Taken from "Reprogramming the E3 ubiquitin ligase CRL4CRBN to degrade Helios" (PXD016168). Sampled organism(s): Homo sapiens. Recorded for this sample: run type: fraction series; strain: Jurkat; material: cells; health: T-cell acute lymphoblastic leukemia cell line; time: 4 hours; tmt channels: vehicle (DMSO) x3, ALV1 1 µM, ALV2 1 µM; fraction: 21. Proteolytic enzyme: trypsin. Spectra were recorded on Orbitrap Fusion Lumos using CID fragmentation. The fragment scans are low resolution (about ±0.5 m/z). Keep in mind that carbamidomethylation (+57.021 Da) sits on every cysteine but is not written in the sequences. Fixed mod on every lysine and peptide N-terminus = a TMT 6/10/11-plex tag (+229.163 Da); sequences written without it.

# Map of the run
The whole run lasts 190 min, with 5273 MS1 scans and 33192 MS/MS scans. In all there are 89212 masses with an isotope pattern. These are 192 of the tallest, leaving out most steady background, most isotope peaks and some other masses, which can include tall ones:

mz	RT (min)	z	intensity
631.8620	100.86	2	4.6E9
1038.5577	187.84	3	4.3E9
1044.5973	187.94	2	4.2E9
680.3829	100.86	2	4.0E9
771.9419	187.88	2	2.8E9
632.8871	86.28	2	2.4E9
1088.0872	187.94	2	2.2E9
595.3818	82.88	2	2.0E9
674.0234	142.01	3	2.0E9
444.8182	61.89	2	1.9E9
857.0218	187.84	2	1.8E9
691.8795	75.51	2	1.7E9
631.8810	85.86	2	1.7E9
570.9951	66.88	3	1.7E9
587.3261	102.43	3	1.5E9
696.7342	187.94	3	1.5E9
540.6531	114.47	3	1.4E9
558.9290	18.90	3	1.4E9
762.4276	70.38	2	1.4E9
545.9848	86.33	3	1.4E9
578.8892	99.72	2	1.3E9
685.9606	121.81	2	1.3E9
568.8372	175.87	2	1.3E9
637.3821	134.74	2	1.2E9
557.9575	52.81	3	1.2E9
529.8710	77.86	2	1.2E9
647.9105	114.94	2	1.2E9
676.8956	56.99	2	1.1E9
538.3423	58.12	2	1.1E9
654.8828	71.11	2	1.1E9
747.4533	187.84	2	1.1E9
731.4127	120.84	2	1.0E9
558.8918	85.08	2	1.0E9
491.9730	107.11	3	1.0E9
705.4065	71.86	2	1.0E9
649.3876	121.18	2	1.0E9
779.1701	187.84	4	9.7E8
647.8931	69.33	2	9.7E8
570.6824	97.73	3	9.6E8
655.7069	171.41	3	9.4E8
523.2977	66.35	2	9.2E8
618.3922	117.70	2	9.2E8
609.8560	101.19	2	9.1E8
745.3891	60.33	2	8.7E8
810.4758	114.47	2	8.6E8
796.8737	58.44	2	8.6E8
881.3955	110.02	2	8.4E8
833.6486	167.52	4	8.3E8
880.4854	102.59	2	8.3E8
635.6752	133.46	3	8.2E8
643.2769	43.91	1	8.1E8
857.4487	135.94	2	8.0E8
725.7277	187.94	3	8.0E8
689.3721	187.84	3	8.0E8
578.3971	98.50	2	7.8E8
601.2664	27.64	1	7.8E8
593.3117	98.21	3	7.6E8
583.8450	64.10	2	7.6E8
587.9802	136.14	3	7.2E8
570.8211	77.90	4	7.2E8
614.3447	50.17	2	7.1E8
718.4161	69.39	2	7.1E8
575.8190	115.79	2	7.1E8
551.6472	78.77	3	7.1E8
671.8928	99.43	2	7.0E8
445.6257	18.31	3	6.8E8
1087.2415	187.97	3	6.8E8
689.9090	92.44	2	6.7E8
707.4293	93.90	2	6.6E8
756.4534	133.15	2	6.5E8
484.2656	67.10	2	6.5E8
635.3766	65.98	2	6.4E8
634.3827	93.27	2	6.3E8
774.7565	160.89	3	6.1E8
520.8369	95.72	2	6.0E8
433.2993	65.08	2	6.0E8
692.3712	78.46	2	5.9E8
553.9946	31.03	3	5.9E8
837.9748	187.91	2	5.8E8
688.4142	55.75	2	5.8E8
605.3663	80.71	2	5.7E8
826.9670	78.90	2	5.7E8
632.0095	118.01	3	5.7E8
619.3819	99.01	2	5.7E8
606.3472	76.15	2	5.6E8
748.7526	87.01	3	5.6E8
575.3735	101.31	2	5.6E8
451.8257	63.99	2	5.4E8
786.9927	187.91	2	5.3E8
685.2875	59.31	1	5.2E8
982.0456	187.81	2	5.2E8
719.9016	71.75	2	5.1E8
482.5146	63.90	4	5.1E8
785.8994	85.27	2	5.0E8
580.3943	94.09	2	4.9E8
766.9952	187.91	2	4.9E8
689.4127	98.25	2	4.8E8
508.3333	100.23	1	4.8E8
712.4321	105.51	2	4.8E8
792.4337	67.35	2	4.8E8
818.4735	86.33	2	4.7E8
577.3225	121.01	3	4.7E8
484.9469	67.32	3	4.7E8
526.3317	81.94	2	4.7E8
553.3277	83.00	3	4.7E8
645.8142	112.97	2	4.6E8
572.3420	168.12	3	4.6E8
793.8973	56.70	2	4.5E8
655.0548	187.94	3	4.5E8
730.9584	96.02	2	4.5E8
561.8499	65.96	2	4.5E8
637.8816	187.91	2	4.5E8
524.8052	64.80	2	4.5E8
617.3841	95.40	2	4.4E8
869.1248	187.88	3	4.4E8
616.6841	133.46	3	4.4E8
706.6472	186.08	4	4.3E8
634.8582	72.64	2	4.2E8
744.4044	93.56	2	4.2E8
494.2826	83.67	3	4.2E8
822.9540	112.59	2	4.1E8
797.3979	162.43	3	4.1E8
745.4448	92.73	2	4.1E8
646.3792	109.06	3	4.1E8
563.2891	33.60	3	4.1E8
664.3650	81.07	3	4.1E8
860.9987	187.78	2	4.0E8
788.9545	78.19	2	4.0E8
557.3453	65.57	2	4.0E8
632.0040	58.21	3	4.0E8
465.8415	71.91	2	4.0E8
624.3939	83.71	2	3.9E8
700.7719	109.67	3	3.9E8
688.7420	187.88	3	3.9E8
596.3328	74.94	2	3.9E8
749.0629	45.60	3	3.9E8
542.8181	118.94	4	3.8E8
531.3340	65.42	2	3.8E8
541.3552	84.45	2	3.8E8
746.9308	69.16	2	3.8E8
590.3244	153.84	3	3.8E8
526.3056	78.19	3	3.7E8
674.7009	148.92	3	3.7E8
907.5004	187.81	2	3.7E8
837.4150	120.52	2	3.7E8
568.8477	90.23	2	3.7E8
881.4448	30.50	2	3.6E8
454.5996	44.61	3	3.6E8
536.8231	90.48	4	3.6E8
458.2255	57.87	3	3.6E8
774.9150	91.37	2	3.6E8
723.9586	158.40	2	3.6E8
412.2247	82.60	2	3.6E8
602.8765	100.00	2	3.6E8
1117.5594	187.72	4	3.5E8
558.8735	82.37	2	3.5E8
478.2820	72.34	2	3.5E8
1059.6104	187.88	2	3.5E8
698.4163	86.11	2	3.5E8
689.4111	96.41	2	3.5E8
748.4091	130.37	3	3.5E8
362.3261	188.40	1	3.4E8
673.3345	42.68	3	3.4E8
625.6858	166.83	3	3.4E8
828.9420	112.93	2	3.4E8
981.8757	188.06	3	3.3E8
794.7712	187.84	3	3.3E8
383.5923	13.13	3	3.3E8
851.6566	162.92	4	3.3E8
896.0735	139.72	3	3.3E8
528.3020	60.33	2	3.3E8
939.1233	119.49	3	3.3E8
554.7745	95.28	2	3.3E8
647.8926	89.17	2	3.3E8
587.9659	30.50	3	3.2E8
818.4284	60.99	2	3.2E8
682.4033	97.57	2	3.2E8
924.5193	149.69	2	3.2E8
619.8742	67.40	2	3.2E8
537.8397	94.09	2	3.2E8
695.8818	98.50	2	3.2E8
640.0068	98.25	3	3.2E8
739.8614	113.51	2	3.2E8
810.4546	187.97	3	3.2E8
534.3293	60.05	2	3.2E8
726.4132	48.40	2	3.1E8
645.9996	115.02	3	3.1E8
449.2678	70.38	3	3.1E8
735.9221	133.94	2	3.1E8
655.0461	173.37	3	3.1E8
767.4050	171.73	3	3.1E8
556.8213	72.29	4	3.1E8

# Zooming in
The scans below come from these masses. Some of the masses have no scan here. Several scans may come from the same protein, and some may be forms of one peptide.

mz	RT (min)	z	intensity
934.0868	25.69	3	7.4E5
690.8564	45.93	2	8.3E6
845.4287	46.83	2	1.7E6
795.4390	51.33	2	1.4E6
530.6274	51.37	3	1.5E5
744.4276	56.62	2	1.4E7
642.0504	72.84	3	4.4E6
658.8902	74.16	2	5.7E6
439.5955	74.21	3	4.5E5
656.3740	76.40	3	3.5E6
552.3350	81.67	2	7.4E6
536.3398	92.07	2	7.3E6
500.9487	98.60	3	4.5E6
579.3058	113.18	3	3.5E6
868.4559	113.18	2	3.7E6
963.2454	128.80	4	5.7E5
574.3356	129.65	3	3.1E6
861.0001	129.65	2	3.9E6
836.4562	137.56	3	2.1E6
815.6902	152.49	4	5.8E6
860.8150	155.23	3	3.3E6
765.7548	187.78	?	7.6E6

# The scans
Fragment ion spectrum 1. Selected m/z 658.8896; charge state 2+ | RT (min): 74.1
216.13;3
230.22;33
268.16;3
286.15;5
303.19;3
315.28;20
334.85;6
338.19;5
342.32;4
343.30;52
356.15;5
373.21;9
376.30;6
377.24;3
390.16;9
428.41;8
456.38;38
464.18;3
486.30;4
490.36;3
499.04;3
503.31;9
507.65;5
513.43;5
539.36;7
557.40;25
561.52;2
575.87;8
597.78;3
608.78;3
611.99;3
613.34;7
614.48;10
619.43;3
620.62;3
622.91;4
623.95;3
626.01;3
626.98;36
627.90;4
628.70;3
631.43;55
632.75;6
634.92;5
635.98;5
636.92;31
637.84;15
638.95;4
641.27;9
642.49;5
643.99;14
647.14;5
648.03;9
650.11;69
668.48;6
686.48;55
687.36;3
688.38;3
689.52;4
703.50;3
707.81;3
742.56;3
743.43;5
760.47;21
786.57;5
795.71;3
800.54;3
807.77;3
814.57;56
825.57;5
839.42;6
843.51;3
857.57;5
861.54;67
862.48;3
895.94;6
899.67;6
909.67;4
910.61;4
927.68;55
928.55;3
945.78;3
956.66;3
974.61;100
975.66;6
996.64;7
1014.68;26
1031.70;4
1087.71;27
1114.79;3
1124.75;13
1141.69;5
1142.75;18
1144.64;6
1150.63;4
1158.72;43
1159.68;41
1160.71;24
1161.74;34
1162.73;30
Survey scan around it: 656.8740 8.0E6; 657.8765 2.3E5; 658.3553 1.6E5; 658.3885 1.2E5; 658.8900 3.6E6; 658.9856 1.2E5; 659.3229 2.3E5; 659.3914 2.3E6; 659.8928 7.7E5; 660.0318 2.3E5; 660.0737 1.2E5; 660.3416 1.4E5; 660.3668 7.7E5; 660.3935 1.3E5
Ion assignments: 303.19 = y(2); 390.16 = y(3); 503.31 = y(4); 631.43 = y(5); 760.47 = y(6); 861.54 = y(7); 974.61 = y(8); 343.30 = b(1); 456.38 = b(2); 557.40 = b(3); 686.48 = b(4); 814.57 = b(5); 927.68 = b(6); 1014.68 = b(7); 1142.75 = b(8); 373.21 = y(3)-17; 486.30 = y(4)-17; 614.48 = y(5)-17; 743.43 = y(6)-17; 843.51 = y(7)-18; 956.66 = y(8)-18; 539.36 = b(3)-18; 668.48 = b(4)-18; 909.67 = b(6)-18; 996.64 = b(7)-18; 1124.75 = b(8)-18; 315.28 = a(1); 428.41 = a(2); 786.57 = a(5); 899.67 = a(6); 1114.79 = a(8); 650.11 = precursor-18^2; 687.36 = b(4) iso1; 862.48 = y(7) iso1; 928.55 = b(6) iso1; 975.66 = y(8) iso1
Top hit: LLTEQLSQR
Posterior probability: 99%

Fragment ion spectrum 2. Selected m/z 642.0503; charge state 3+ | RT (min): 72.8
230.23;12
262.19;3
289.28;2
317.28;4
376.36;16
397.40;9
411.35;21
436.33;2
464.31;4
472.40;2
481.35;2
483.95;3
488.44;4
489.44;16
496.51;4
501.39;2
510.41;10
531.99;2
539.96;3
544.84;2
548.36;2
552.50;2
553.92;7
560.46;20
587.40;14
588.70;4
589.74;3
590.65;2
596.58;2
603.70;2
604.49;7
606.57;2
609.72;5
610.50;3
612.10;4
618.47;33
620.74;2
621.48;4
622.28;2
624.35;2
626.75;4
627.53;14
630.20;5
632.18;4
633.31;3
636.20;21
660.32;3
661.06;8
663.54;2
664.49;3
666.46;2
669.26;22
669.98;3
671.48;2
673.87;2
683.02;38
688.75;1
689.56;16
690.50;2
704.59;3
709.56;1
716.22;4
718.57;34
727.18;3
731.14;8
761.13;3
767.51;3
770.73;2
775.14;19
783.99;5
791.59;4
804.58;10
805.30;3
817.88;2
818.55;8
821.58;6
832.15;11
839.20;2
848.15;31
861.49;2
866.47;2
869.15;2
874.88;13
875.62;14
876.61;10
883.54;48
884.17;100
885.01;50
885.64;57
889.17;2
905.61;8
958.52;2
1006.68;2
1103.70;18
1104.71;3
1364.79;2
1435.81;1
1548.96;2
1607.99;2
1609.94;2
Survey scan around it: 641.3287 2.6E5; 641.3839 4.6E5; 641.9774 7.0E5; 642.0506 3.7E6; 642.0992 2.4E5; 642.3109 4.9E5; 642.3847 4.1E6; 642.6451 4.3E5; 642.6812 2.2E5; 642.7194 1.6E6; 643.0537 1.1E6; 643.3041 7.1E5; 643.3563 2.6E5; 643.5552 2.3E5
Ion assignments: 376.36 = y(1); 489.44 = y(2); 560.46 = y(3); 689.56 = y(4); 818.55 = y(5); 905.61 = y(6); 1006.68 = y(7); 1103.70 = y(8); 731.14 = y(9)^2; 1607.99 = y(10); 317.28 = b(1); 464.31 = b(2); 821.58 = b(3); 411.35 = b(3)^2; 510.41 = b(5)^2; 553.92 = b(6)^2; 618.47 = b(7)^2; 1364.79 = b(8); 683.02 = b(8)^2; 1435.81 = b(9); 718.57 = b(9)^2; 1548.96 = b(10); 775.14 = b(10)^2; 671.48 = y(4)-18; 804.58 = y(10)^2 or b(3)-17; 636.20 = precursor-18^3; 690.50 = y(4) iso1; 1104.71 = y(8) iso1
Top hit: SFKPTSEEALK
Posterior probability: 99%

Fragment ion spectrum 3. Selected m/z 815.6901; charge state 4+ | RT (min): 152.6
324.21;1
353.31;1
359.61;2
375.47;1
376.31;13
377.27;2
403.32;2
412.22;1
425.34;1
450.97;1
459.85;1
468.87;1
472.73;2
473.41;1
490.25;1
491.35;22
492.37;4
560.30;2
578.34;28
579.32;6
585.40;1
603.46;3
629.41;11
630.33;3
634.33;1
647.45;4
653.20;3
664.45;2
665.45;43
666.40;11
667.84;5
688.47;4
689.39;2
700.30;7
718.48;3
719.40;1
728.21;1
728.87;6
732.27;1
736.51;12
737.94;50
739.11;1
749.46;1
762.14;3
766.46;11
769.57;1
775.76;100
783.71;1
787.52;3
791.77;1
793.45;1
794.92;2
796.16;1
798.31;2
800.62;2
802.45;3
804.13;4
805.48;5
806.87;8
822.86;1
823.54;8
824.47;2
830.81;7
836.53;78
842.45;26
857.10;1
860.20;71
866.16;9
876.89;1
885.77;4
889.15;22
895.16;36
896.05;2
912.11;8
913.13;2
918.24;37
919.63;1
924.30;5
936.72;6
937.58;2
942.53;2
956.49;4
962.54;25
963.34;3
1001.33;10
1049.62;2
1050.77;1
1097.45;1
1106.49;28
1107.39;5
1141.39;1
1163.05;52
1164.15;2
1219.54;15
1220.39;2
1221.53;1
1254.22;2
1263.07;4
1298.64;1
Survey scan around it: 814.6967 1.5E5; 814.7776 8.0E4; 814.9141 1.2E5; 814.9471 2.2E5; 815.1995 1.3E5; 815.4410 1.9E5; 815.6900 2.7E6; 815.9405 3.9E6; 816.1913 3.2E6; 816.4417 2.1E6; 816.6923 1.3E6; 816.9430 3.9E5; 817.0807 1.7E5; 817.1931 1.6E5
Ion assignments: 376.31 = y(1); 491.35 = y(2); 578.34 = y(3); 665.45 = y(4); 736.51 = y(5); 823.54 = y(6); 629.41 = y(15)^3; 603.46 = b(10)^2; 762.14 = b(13)^2; 1001.33 = b(17)^2; 1106.49 = b(19)^2; 737.94 = b(19)^3; 1163.05 = b(20)^2; 775.76 = b(20)^3; 1219.54 = b(21)^2; 842.45 = b(22)^3; 866.16 = b(23)^3; 895.16 = b(24)^3; 647.45 = y(4)-18; 718.48 = y(5)-18; 805.48 = y(6)-18; 962.54 = b(8) or b(26)^3; 377.27 = y(1) iso1; 492.37 = y(2) iso1; 579.32 = y(3) iso1; 666.40 = y(4) iso1; 719.40 = y(5)-18 iso1; 824.47 = y(6) iso1
Top hit: LPGHAGSINEVAFHPDEPIIISASSDK
Posterior probability: 99%

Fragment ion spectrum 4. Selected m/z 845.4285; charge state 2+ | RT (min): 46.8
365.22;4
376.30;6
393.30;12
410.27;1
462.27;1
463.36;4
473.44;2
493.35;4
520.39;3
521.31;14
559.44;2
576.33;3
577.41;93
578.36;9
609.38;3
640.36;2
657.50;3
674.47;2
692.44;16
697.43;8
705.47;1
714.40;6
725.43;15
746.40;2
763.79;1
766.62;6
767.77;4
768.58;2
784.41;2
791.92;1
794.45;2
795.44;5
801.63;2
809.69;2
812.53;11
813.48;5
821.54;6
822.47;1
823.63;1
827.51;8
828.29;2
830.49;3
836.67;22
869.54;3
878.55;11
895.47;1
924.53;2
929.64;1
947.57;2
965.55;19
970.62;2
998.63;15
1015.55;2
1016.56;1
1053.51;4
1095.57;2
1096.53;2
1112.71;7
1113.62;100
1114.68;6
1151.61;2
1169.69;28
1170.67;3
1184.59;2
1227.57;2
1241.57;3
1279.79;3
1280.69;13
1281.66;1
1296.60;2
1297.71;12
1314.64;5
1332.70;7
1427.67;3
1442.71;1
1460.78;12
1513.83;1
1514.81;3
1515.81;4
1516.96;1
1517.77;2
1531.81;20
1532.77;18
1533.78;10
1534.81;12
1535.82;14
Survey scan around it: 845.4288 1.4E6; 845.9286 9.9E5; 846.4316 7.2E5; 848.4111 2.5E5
Ion assignments: 376.30 = y(1); 463.36 = y(2); 520.39 = y(3); 577.41 = y(4); 692.44 = y(5); 821.54 = y(6); 878.55 = y(7); 965.55 = y(8); 1112.71 = y(9); 1169.69 = y(10); 1297.71 = y(11); 393.30 = b(1); 521.31 = b(2); 578.36 = b(3); 725.43 = b(4); 812.53 = b(5); 869.54 = b(6); 998.63 = b(7); 1113.62 = b(8); 1227.57 = b(10); 1314.64 = b(11); 559.44 = y(4)-18; 576.33 = y(10)-18^2; 1279.79 = y(11)-18; 1280.69 = y(11)-17; 795.44 = b(5)-17; 1096.53 = b(8)-17; 365.22 = a(1); 493.35 = a(2); 697.43 = a(4); 970.62 = a(7); 836.67 = precursor-18^2; 813.48 = b(5) iso1; 822.47 = y(6) iso1; 1114.68 = b(8) iso1; 1281.66 = y(11)-17 iso1
Top hit: YQGFSGEDGGSK
Posterior probability: 99%

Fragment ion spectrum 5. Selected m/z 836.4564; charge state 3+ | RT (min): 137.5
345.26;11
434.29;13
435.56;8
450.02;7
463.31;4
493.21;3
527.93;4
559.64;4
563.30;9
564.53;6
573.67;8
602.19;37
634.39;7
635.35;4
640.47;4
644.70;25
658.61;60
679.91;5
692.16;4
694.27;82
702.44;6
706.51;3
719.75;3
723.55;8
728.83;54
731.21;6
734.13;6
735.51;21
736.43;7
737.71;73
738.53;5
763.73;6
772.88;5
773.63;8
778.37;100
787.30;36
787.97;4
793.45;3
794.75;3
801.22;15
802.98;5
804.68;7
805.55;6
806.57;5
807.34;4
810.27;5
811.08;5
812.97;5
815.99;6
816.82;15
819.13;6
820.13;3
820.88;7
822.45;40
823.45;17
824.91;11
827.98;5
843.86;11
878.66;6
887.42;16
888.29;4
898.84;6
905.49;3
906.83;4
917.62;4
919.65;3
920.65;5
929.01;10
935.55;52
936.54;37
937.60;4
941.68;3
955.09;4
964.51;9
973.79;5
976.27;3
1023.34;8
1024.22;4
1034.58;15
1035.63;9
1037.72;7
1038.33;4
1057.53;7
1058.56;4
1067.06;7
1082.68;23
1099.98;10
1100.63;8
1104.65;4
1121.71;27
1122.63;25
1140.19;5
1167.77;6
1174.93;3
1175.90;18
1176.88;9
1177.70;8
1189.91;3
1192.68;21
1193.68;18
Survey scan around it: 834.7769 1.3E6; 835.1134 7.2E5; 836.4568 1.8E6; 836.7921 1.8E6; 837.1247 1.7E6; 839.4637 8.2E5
Ion assignments: 434.29 = y(4); 563.30 = y(5); 634.39 = y(6); 735.51 = y(7); 822.45 = y(8); 935.55 = y(9); 1034.58 = y(10); 1121.71 = y(11); 1192.68 = y(12); 345.26 = b(1); 702.44 = b(2); 602.19 = b(7)^2; 658.61 = b(8)^2; 694.27 = b(9)^2; 737.71 = b(10)^2; 787.30 = b(11)^2; 843.86 = b(12)^2; 887.42 = b(13)^2; 736.43 = y(7) iso1; 823.45 = y(8) iso1; 936.54 = y(9) iso1; 1035.63 = y(10) iso1; 1193.68 = y(12) iso1
Top hit: DKPVSCGLASVISTAEGTTR
Posterior probability: 99%

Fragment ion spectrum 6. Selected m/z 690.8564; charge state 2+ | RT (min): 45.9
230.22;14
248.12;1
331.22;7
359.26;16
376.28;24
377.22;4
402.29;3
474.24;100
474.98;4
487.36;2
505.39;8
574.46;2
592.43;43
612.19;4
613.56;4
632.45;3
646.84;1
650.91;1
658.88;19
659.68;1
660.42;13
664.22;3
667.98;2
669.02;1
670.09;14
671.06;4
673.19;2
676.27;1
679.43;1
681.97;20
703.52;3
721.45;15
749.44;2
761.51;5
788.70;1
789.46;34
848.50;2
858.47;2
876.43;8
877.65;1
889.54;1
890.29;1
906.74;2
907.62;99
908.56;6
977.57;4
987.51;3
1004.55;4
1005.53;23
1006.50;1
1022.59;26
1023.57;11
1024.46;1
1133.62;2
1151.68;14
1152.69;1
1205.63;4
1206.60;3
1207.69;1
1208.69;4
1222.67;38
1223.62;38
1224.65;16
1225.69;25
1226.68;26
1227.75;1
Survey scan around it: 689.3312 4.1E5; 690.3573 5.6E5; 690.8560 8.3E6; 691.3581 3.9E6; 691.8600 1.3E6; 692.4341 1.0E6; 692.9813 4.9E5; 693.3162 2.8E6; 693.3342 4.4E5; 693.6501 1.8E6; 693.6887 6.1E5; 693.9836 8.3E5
Ion assignments: 376.28 = y(1); 505.39 = y(2); 592.43 = y(3); 721.45 = y(4); 907.62 = y(5); 1022.59 = y(6); 359.26 = b(1); 474.24 = b(2); 660.42 = b(3); 789.46 = b(4); 876.43 = b(5); 1005.53 = b(6); 703.52 = y(4)-18; 1004.55 = y(6)-18; 858.47 = b(5)-18; 987.51 = b(6)-18; 331.22 = a(1); 632.45 = a(3); 761.51 = a(4); 977.57 = a(6); 681.97 = precursor-18^2; 377.22 = y(1) iso1; 908.56 = y(5) iso1; 1006.50 = b(6) iso1; 1023.57 = y(6) iso1
Top hit: EDWESEK
Posterior probability: 99%

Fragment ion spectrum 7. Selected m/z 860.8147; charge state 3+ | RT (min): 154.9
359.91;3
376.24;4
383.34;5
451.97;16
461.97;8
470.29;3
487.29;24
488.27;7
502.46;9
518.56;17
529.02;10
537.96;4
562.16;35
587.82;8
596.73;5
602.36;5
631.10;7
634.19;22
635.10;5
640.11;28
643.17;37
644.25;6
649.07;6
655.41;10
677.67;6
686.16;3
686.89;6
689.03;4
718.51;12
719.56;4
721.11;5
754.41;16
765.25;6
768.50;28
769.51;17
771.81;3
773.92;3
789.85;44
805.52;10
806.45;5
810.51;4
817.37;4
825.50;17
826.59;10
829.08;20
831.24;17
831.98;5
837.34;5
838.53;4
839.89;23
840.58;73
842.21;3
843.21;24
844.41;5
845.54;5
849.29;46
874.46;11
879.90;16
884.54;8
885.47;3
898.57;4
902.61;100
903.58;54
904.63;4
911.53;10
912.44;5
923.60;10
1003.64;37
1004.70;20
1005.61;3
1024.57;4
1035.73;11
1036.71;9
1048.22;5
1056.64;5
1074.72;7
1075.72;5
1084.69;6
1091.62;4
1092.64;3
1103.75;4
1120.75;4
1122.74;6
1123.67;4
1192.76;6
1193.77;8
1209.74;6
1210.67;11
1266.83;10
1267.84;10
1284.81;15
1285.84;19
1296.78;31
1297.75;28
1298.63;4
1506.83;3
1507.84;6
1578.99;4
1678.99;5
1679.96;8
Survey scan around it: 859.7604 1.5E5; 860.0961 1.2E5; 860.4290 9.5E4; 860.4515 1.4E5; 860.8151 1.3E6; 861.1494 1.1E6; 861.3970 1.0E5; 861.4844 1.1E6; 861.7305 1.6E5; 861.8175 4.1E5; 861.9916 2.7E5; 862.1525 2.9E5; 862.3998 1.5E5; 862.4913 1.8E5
Ion assignments: 376.24 = y(1); 718.51 = y(5); 359.91 = y(5)^2; 805.52 = y(6); 902.61 = y(7); 451.97 = y(7)^2; 1003.64 = y(8); 502.46 = y(8)^2; 537.96 = y(9)^2; 1284.81 = y(11); 643.17 = y(11)^2; 487.29 = b(3); 655.41 = b(5); 768.50 = b(6); 825.50 = b(7); 1035.73 = b(9); 518.56 = b(9)^2; 1122.74 = b(10); 562.16 = b(10)^2; 1209.74 = b(11); 1296.78 = b(12); 649.07 = b(12)^2; 1506.83 = b(14); 754.41 = b(14)^2; 789.85 = b(15)^2; 1678.99 = b(16); 839.89 = b(16)^2; 884.54 = y(7)-18; 1056.64 = y(9)-18; 640.11 = b(12)-18^2; 831.24 = b(16)-18^2; 488.27 = b(3) iso1; 719.56 = y(5) iso1; 769.51 = b(6) iso1; 806.45 = y(6) iso1; 826.59 = b(7) iso1; 885.47 = y(7)-18 iso1; 903.58 = y(7) iso1; 1004.70 = y(8) iso1; 1123.67 = b(10) iso1; 1297.75 = b(12) iso1
Top hit: DAAPALGPLSSSPLATPSPSGTK
Posterior probability: 99%

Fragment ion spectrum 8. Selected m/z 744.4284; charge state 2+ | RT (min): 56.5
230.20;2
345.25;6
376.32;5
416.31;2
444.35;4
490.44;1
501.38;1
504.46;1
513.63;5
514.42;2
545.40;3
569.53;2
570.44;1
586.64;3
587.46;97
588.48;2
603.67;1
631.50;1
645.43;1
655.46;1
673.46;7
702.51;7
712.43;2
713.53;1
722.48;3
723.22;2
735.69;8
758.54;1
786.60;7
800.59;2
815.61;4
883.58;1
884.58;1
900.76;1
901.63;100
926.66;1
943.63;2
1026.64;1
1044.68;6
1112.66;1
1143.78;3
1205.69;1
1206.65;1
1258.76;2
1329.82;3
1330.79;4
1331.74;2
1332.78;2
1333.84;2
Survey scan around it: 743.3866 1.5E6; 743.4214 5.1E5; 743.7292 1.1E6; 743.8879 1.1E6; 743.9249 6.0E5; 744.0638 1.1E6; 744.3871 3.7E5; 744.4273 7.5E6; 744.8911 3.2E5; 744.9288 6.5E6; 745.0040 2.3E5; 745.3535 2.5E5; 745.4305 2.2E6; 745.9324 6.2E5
Ion assignments: 376.32 = y(1); 490.44 = y(2); 587.46 = y(3); 702.51 = y(4); 815.61 = y(5); 1044.68 = y(7); 1143.78 = y(8); 345.25 = b(1); 444.35 = b(2); 545.40 = b(3); 673.46 = b(4); 786.60 = b(5); 901.63 = b(6); 1112.66 = b(8); 655.46 = b(4)-18; 883.58 = b(6)-18; 416.31 = a(2); 735.69 = precursor-18^2; 588.48 = y(3) iso1
Top hit: DVTQLDPNK
Posterior probability: 99%

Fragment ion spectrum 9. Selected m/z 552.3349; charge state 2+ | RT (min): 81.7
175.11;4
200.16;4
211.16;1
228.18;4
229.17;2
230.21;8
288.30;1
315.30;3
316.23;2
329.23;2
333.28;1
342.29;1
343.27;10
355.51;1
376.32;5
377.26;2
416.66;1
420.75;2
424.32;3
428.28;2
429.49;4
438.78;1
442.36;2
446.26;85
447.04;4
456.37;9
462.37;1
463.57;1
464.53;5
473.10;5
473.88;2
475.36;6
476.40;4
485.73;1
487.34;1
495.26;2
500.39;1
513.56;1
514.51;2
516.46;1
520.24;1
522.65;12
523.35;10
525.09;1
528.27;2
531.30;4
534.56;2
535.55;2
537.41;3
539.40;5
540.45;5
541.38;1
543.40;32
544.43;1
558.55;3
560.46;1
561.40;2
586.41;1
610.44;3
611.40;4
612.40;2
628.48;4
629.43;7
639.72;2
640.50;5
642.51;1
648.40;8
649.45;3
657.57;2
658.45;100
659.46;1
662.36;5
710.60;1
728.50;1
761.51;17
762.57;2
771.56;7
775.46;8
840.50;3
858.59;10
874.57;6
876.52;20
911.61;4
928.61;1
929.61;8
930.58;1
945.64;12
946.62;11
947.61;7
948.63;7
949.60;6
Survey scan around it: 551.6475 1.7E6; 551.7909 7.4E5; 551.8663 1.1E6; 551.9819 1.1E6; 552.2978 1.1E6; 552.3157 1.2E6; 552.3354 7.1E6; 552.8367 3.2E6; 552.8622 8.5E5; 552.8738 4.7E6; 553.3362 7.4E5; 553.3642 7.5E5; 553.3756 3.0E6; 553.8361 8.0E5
Ion assignments: 175.11 = y(1); 446.26 = y(4); 561.40 = y(5); 648.40 = y(6); 761.51 = y(7); 343.27 = b(1); 456.37 = b(2); 658.45 = b(4); 771.56 = b(5); 858.59 = b(6); 929.61 = b(7); 228.18 = y(2)-18; 640.50 = b(4)-18; 840.50 = b(6)-18; 911.61 = b(7)-18; 649.45 = y(6) iso1; 659.46 = b(4) iso1; 762.57 = y(7) iso1; 930.58 = b(7) iso1
Top hit: LLSDISAR
Posterior probability: 99%

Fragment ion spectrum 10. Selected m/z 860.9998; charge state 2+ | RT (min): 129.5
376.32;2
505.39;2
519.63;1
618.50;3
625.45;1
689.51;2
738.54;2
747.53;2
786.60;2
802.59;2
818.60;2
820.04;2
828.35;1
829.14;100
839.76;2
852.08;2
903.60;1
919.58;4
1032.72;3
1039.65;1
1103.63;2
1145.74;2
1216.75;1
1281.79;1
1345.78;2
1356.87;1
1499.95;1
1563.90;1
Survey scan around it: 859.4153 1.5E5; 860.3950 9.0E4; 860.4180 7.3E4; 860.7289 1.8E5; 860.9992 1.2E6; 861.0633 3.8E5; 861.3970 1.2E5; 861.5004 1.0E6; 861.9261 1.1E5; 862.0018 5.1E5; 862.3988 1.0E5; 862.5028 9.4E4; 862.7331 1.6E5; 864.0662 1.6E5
Ion assignments: 376.32 = y(1); 505.39 = y(2); 618.50 = y(3); 818.60 = y(5); 903.60 = b(7); 1103.63 = b(9); 1216.75 = b(10); 1345.78 = b(11)
Top hit: M(+15.99)AAAAELSLLEK
Posterior probability: 85%

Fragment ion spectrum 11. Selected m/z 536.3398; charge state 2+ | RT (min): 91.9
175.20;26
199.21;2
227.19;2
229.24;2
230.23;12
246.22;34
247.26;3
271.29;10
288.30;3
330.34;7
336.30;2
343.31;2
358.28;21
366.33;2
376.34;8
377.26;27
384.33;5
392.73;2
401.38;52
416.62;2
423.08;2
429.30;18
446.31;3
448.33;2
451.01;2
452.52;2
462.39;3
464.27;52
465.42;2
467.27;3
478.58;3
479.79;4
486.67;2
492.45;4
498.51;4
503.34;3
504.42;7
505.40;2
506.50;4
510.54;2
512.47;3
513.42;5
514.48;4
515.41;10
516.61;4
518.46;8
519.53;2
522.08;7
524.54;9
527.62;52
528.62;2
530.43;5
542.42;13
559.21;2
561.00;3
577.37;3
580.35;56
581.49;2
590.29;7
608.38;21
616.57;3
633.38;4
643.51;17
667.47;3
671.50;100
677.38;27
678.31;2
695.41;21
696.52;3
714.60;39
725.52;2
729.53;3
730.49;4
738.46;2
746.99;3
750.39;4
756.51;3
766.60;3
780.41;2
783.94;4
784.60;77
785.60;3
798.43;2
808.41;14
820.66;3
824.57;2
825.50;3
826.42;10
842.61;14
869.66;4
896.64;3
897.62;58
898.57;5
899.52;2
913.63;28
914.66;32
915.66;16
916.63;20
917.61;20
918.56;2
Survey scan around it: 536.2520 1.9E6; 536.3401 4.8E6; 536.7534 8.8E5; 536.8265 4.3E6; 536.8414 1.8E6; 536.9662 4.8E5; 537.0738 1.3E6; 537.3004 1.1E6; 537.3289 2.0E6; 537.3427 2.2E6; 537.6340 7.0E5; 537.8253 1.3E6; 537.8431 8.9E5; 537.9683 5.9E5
Ion assignments: 175.20 = y(1); 288.30 = y(2); 530.43 = y(4); 643.51 = y(5); 714.60 = y(6); 358.28 = b(1); 429.30 = b(2); 542.42 = b(3); 671.50 = b(4); 784.60 = b(5); 897.62 = b(6); 271.29 = y(2)-17; 384.33 = y(3)-17; 512.47 = y(4)-18; 513.42 = y(4)-17; 524.54 = b(3)-18; 766.60 = b(5)-18; 330.34 = a(1); 869.66 = a(6); 401.38 = y(3) or a(2); 527.62 = precursor-18^2; 785.60 = b(5) iso1; 898.57 = b(6) iso1
Top hit: QALELLR
Posterior probability: 90%

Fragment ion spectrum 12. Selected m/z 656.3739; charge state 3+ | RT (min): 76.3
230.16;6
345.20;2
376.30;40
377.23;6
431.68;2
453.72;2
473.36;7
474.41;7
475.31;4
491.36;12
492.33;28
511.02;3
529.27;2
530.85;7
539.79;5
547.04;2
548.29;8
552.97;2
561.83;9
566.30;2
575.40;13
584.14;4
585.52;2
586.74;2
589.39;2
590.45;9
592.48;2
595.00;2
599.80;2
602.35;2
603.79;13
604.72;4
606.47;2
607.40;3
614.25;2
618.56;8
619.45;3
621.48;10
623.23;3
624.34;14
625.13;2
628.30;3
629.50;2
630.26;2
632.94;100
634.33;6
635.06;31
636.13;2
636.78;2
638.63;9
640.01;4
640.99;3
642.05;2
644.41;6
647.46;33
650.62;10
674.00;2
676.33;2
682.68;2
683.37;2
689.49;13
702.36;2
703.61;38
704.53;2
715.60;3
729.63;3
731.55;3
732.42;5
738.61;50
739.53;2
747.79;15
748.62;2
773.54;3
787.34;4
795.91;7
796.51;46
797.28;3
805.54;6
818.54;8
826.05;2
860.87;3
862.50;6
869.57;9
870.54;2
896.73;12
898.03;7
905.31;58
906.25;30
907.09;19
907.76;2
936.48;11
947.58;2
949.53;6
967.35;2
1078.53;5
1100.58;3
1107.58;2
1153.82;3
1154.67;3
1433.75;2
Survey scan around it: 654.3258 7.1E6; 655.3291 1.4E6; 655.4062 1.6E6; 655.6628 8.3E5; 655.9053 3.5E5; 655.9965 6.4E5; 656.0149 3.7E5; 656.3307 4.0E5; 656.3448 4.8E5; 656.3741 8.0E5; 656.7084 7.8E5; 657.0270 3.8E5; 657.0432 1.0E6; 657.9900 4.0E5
Ion assignments: 376.30 = y(1); 491.36 = y(2); 590.45 = y(3); 703.61 = y(4); 818.54 = y(5); 947.58 = y(6); 738.61 = y(9)^2; 492.33 = b(2); 511.02 = b(5)^2; 575.40 = b(6)^2; 632.94 = b(7)^2; 689.49 = b(8)^2; 473.36 = y(2)-18; 650.62 = precursor-18^3; 704.53 = y(4) iso1
Top hit: FDGKNEDLVDK
Posterior probability: 99%

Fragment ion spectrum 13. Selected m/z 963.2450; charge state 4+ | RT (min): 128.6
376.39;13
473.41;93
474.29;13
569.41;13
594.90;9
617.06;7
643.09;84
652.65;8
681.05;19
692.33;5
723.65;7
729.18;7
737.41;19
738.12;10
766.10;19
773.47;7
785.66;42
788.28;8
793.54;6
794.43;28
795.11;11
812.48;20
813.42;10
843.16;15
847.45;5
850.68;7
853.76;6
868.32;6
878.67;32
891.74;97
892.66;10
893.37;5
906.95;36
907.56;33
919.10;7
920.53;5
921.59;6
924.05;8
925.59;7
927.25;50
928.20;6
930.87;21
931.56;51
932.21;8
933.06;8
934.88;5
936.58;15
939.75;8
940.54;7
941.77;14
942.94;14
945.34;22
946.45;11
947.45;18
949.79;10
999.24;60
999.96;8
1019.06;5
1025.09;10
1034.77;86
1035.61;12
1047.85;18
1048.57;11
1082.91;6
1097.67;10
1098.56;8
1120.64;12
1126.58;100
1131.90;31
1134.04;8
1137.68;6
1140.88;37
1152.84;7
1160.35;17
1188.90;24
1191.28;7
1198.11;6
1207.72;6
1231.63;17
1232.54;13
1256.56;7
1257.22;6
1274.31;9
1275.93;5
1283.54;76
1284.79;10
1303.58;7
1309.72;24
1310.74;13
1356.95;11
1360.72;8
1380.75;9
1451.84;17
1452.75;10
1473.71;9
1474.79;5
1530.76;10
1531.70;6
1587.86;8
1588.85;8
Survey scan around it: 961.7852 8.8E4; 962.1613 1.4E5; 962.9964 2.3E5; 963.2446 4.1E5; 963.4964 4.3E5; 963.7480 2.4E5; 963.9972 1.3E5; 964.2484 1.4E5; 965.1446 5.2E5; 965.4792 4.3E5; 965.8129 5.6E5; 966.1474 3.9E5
Ion assignments: no assignments
Top hit: unknown

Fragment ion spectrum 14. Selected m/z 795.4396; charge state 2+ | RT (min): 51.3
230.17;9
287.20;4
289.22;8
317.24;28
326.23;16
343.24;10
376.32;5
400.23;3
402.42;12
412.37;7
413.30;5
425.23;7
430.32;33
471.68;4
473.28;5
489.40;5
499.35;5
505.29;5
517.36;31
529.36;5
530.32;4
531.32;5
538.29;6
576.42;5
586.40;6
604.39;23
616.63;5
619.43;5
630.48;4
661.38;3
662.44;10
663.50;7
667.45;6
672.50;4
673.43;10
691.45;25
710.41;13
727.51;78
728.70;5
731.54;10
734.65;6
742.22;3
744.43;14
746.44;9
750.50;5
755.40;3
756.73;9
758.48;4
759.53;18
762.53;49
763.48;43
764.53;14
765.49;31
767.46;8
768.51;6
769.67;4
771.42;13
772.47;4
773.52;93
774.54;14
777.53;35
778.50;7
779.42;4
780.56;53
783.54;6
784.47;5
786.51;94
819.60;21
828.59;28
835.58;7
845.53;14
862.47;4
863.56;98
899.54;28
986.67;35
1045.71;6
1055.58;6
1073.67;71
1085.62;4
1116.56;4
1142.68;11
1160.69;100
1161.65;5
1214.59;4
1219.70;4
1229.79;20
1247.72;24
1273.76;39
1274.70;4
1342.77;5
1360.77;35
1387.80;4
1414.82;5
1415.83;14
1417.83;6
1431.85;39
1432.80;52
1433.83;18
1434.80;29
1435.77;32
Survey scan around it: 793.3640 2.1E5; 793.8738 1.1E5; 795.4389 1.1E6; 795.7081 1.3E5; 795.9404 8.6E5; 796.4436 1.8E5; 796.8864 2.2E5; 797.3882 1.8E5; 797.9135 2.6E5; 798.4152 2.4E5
Ion assignments: 343.24 = y(3); 630.48 = y(6); 727.51 = y(7); 828.59 = y(8); 899.54 = y(9); 986.67 = y(10); 1073.67 = y(11); 1160.69 = y(12); 1273.76 = y(13); 317.24 = b(1); 604.39 = b(4); 691.45 = b(5); 762.53 = b(6); 863.56 = b(7); 1247.72 = b(11); 1415.83 = b(13); 326.23 = y(3)-17; 710.41 = y(7)-17; 586.40 = b(4)-18; 673.43 = b(5)-18; 744.43 = b(6)-18; 845.53 = b(7)-18; 1229.79 = b(11)-18; 289.22 = a(1); 402.42 = a(2); 489.40 = a(3); 576.42 = a(4); 835.58 = a(7); 1045.71 = a(9); 1219.70 = a(11); 1387.80 = a(13); 430.32 = y(4) or b(2); 517.36 = y(5) or b(3); 1142.68 = b(10)-18 or y(12)-18; 786.51 = precursor-18^2; 728.70 = y(7) iso1; 1161.65 = y(12) iso1; 1274.70 = y(13) iso1
Top hit: SLSSSATPLSSPAR
Posterior probability: 99%

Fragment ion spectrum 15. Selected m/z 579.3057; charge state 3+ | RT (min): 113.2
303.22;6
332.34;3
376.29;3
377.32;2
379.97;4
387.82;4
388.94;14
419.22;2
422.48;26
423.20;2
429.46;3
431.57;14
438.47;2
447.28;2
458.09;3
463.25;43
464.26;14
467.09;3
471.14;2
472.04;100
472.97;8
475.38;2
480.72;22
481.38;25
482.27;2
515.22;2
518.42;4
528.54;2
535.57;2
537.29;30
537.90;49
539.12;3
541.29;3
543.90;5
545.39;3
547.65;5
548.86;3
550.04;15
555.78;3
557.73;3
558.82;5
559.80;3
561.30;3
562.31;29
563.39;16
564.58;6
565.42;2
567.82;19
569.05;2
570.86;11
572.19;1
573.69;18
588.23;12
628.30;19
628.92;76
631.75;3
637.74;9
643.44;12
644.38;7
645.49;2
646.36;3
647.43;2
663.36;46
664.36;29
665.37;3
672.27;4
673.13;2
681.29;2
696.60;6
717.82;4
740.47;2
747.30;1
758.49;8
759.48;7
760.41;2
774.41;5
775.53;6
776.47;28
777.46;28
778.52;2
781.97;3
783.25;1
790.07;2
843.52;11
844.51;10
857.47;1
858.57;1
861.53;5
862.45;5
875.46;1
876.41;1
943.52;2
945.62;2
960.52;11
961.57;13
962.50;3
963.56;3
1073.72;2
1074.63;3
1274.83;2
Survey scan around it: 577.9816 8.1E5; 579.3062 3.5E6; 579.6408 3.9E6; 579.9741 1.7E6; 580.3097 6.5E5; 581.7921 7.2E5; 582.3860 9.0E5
Ion assignments: 303.22 = y(2); 463.25 = y(3); 562.31 = y(4); 663.36 = y(5); 332.34 = y(5)^2; 776.47 = y(6); 388.94 = y(6)^2; 643.44 = b(4); 774.41 = b(5); 861.53 = b(6); 431.57 = b(6)^2; 960.52 = b(7); 480.72 = b(7)^2; 537.29 = b(8)^2; 637.74 = b(10)^2; 646.36 = y(5)-17; 843.52 = b(6)-18; 422.48 = b(6)-18^2; 472.04 = b(7)-18^2; 628.30 = b(10)-18^2; 573.69 = precursor-18^3; 464.26 = y(3) iso1
Top hit: QEGVMSVLTVCQR
Posterior probability: 99%

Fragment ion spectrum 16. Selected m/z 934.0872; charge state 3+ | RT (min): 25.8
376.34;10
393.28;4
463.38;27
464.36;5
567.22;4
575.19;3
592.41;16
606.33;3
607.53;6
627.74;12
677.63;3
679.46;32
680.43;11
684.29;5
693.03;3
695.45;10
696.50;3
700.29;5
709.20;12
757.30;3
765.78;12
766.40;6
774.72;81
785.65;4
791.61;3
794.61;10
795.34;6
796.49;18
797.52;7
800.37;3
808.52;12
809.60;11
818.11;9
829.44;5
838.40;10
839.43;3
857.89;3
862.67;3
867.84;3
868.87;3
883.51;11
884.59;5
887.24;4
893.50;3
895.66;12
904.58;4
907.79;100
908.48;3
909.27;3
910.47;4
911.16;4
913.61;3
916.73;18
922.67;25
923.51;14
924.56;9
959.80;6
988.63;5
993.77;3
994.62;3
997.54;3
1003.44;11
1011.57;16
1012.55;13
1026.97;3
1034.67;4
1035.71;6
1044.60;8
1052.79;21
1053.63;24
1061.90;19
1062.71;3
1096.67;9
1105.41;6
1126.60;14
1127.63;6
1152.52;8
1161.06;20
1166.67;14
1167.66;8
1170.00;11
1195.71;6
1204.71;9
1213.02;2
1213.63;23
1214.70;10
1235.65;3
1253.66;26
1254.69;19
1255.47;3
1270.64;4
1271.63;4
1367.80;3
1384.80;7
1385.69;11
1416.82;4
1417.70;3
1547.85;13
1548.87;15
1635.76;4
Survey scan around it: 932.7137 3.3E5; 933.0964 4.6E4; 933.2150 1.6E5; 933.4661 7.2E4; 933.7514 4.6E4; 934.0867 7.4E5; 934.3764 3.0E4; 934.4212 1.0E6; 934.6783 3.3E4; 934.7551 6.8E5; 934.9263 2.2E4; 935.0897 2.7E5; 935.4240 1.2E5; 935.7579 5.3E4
Ion assignments: 376.34 = y(1); 463.38 = y(2); 592.41 = y(3); 679.46 = y(4); 808.52 = y(5); 923.51 = y(6); 1166.67 = y(8); 1253.66 = y(9); 1416.82 = y(10); 709.20 = y(10)^2; 794.61 = y(12)^2; 895.66 = y(14)^2; 1053.63 = y(17)^2; 1204.71 = y(20)^2; 393.28 = b(1); 695.45 = b(4); 796.49 = b(5); 883.51 = b(6); 1011.57 = b(7); 1126.60 = b(8); 1213.63 = b(9); 1270.64 = b(10); 1384.80 = b(11); 693.03 = b(11)^2; 1547.85 = b(12); 774.72 = b(12)^2; 818.11 = b(13)^2; 1061.90 = b(17)^2; 1213.02 = b(20)^2; 1235.65 = y(9)-18; 765.78 = y(11)^2 or b(12)-18^2; 464.36 = y(2) iso1; 680.43 = y(4) iso1; 696.50 = b(4) iso1; 797.52 = b(5) iso1; 884.59 = b(6) iso1; 924.56 = y(6) iso1; 1012.55 = b(7) iso1; 1127.63 = b(8) iso1; 1167.66 = y(8) iso1; 1214.70 = b(9) iso1; 1254.69 = y(9) iso1; 1271.63 = b(10) iso1; 1417.70 = y(10) iso1; 1548.87 = b(12) iso1
Top hit: YSSQTSQDSGNYSNEDESESK
Posterior probability: 99%

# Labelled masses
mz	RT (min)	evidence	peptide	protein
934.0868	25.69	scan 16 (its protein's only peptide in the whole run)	YSSQTSQDSGNYSNEDESESK	IFNAR1 (rests on one peptide)
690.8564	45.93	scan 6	EDWESEK	PCNT
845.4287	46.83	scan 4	YQGFSGEDGGSK	MTG2
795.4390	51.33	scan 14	SLSSSATPLSSPAR	PRR36
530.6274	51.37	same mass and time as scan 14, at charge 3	SLSSSATPLSSPAR	PRR36
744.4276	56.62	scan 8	DVTQLDPNK	FAF1
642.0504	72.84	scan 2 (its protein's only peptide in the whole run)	SFKPTSEEALK	RGS3 (rests on one peptide)
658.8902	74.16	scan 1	LLTEQLSQR	PCNT
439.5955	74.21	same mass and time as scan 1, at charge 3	LLTEQLSQR	PCNT
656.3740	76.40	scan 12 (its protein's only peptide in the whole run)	FDGKNEDLVDK	OTULIN (rests on one peptide)
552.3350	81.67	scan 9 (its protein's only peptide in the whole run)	LLSDISAR	ATG4A (rests on one peptide)
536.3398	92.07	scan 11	QALELLR	PCNT (or a close relative)
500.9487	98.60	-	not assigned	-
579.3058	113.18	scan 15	QEGVMSVLTVCQR	PCNT
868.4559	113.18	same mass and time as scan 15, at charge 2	QEGVMSVLTVCQR	PCNT
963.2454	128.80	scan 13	not assigned	-
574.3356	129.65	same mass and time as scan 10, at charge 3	M(+15.99)AAAAELSLLEK	EEF1E1
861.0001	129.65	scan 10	M(+15.99)AAAAELSLLEK	EEF1E1
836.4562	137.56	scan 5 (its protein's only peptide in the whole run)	DKPVSCGLASVISTAEGTTR	CCDC88A (rests on one peptide)
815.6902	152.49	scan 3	LPGHAGSINEVAFHPDEPIIISASSDK	SNRNP40
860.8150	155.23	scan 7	DAAPALGPLSSSPLATPSPSGTK	PRR36
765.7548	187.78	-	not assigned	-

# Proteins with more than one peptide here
- Scans 1, 6, 11 and 15: 4 peptides of Pericentrin (PCNT, O95613). These scans cover residues 348-354, 988-994, 2016-2028 and 2766-2774 of its 3336 residues. 1 of the peptides could also come from a close relative.
- Scans 7 and 14: 2 peptides of Proline-rich protein 36 (PRR36, Q9H6K5). These scans cover residues 241-254 and 291-313 of its 1346 residues.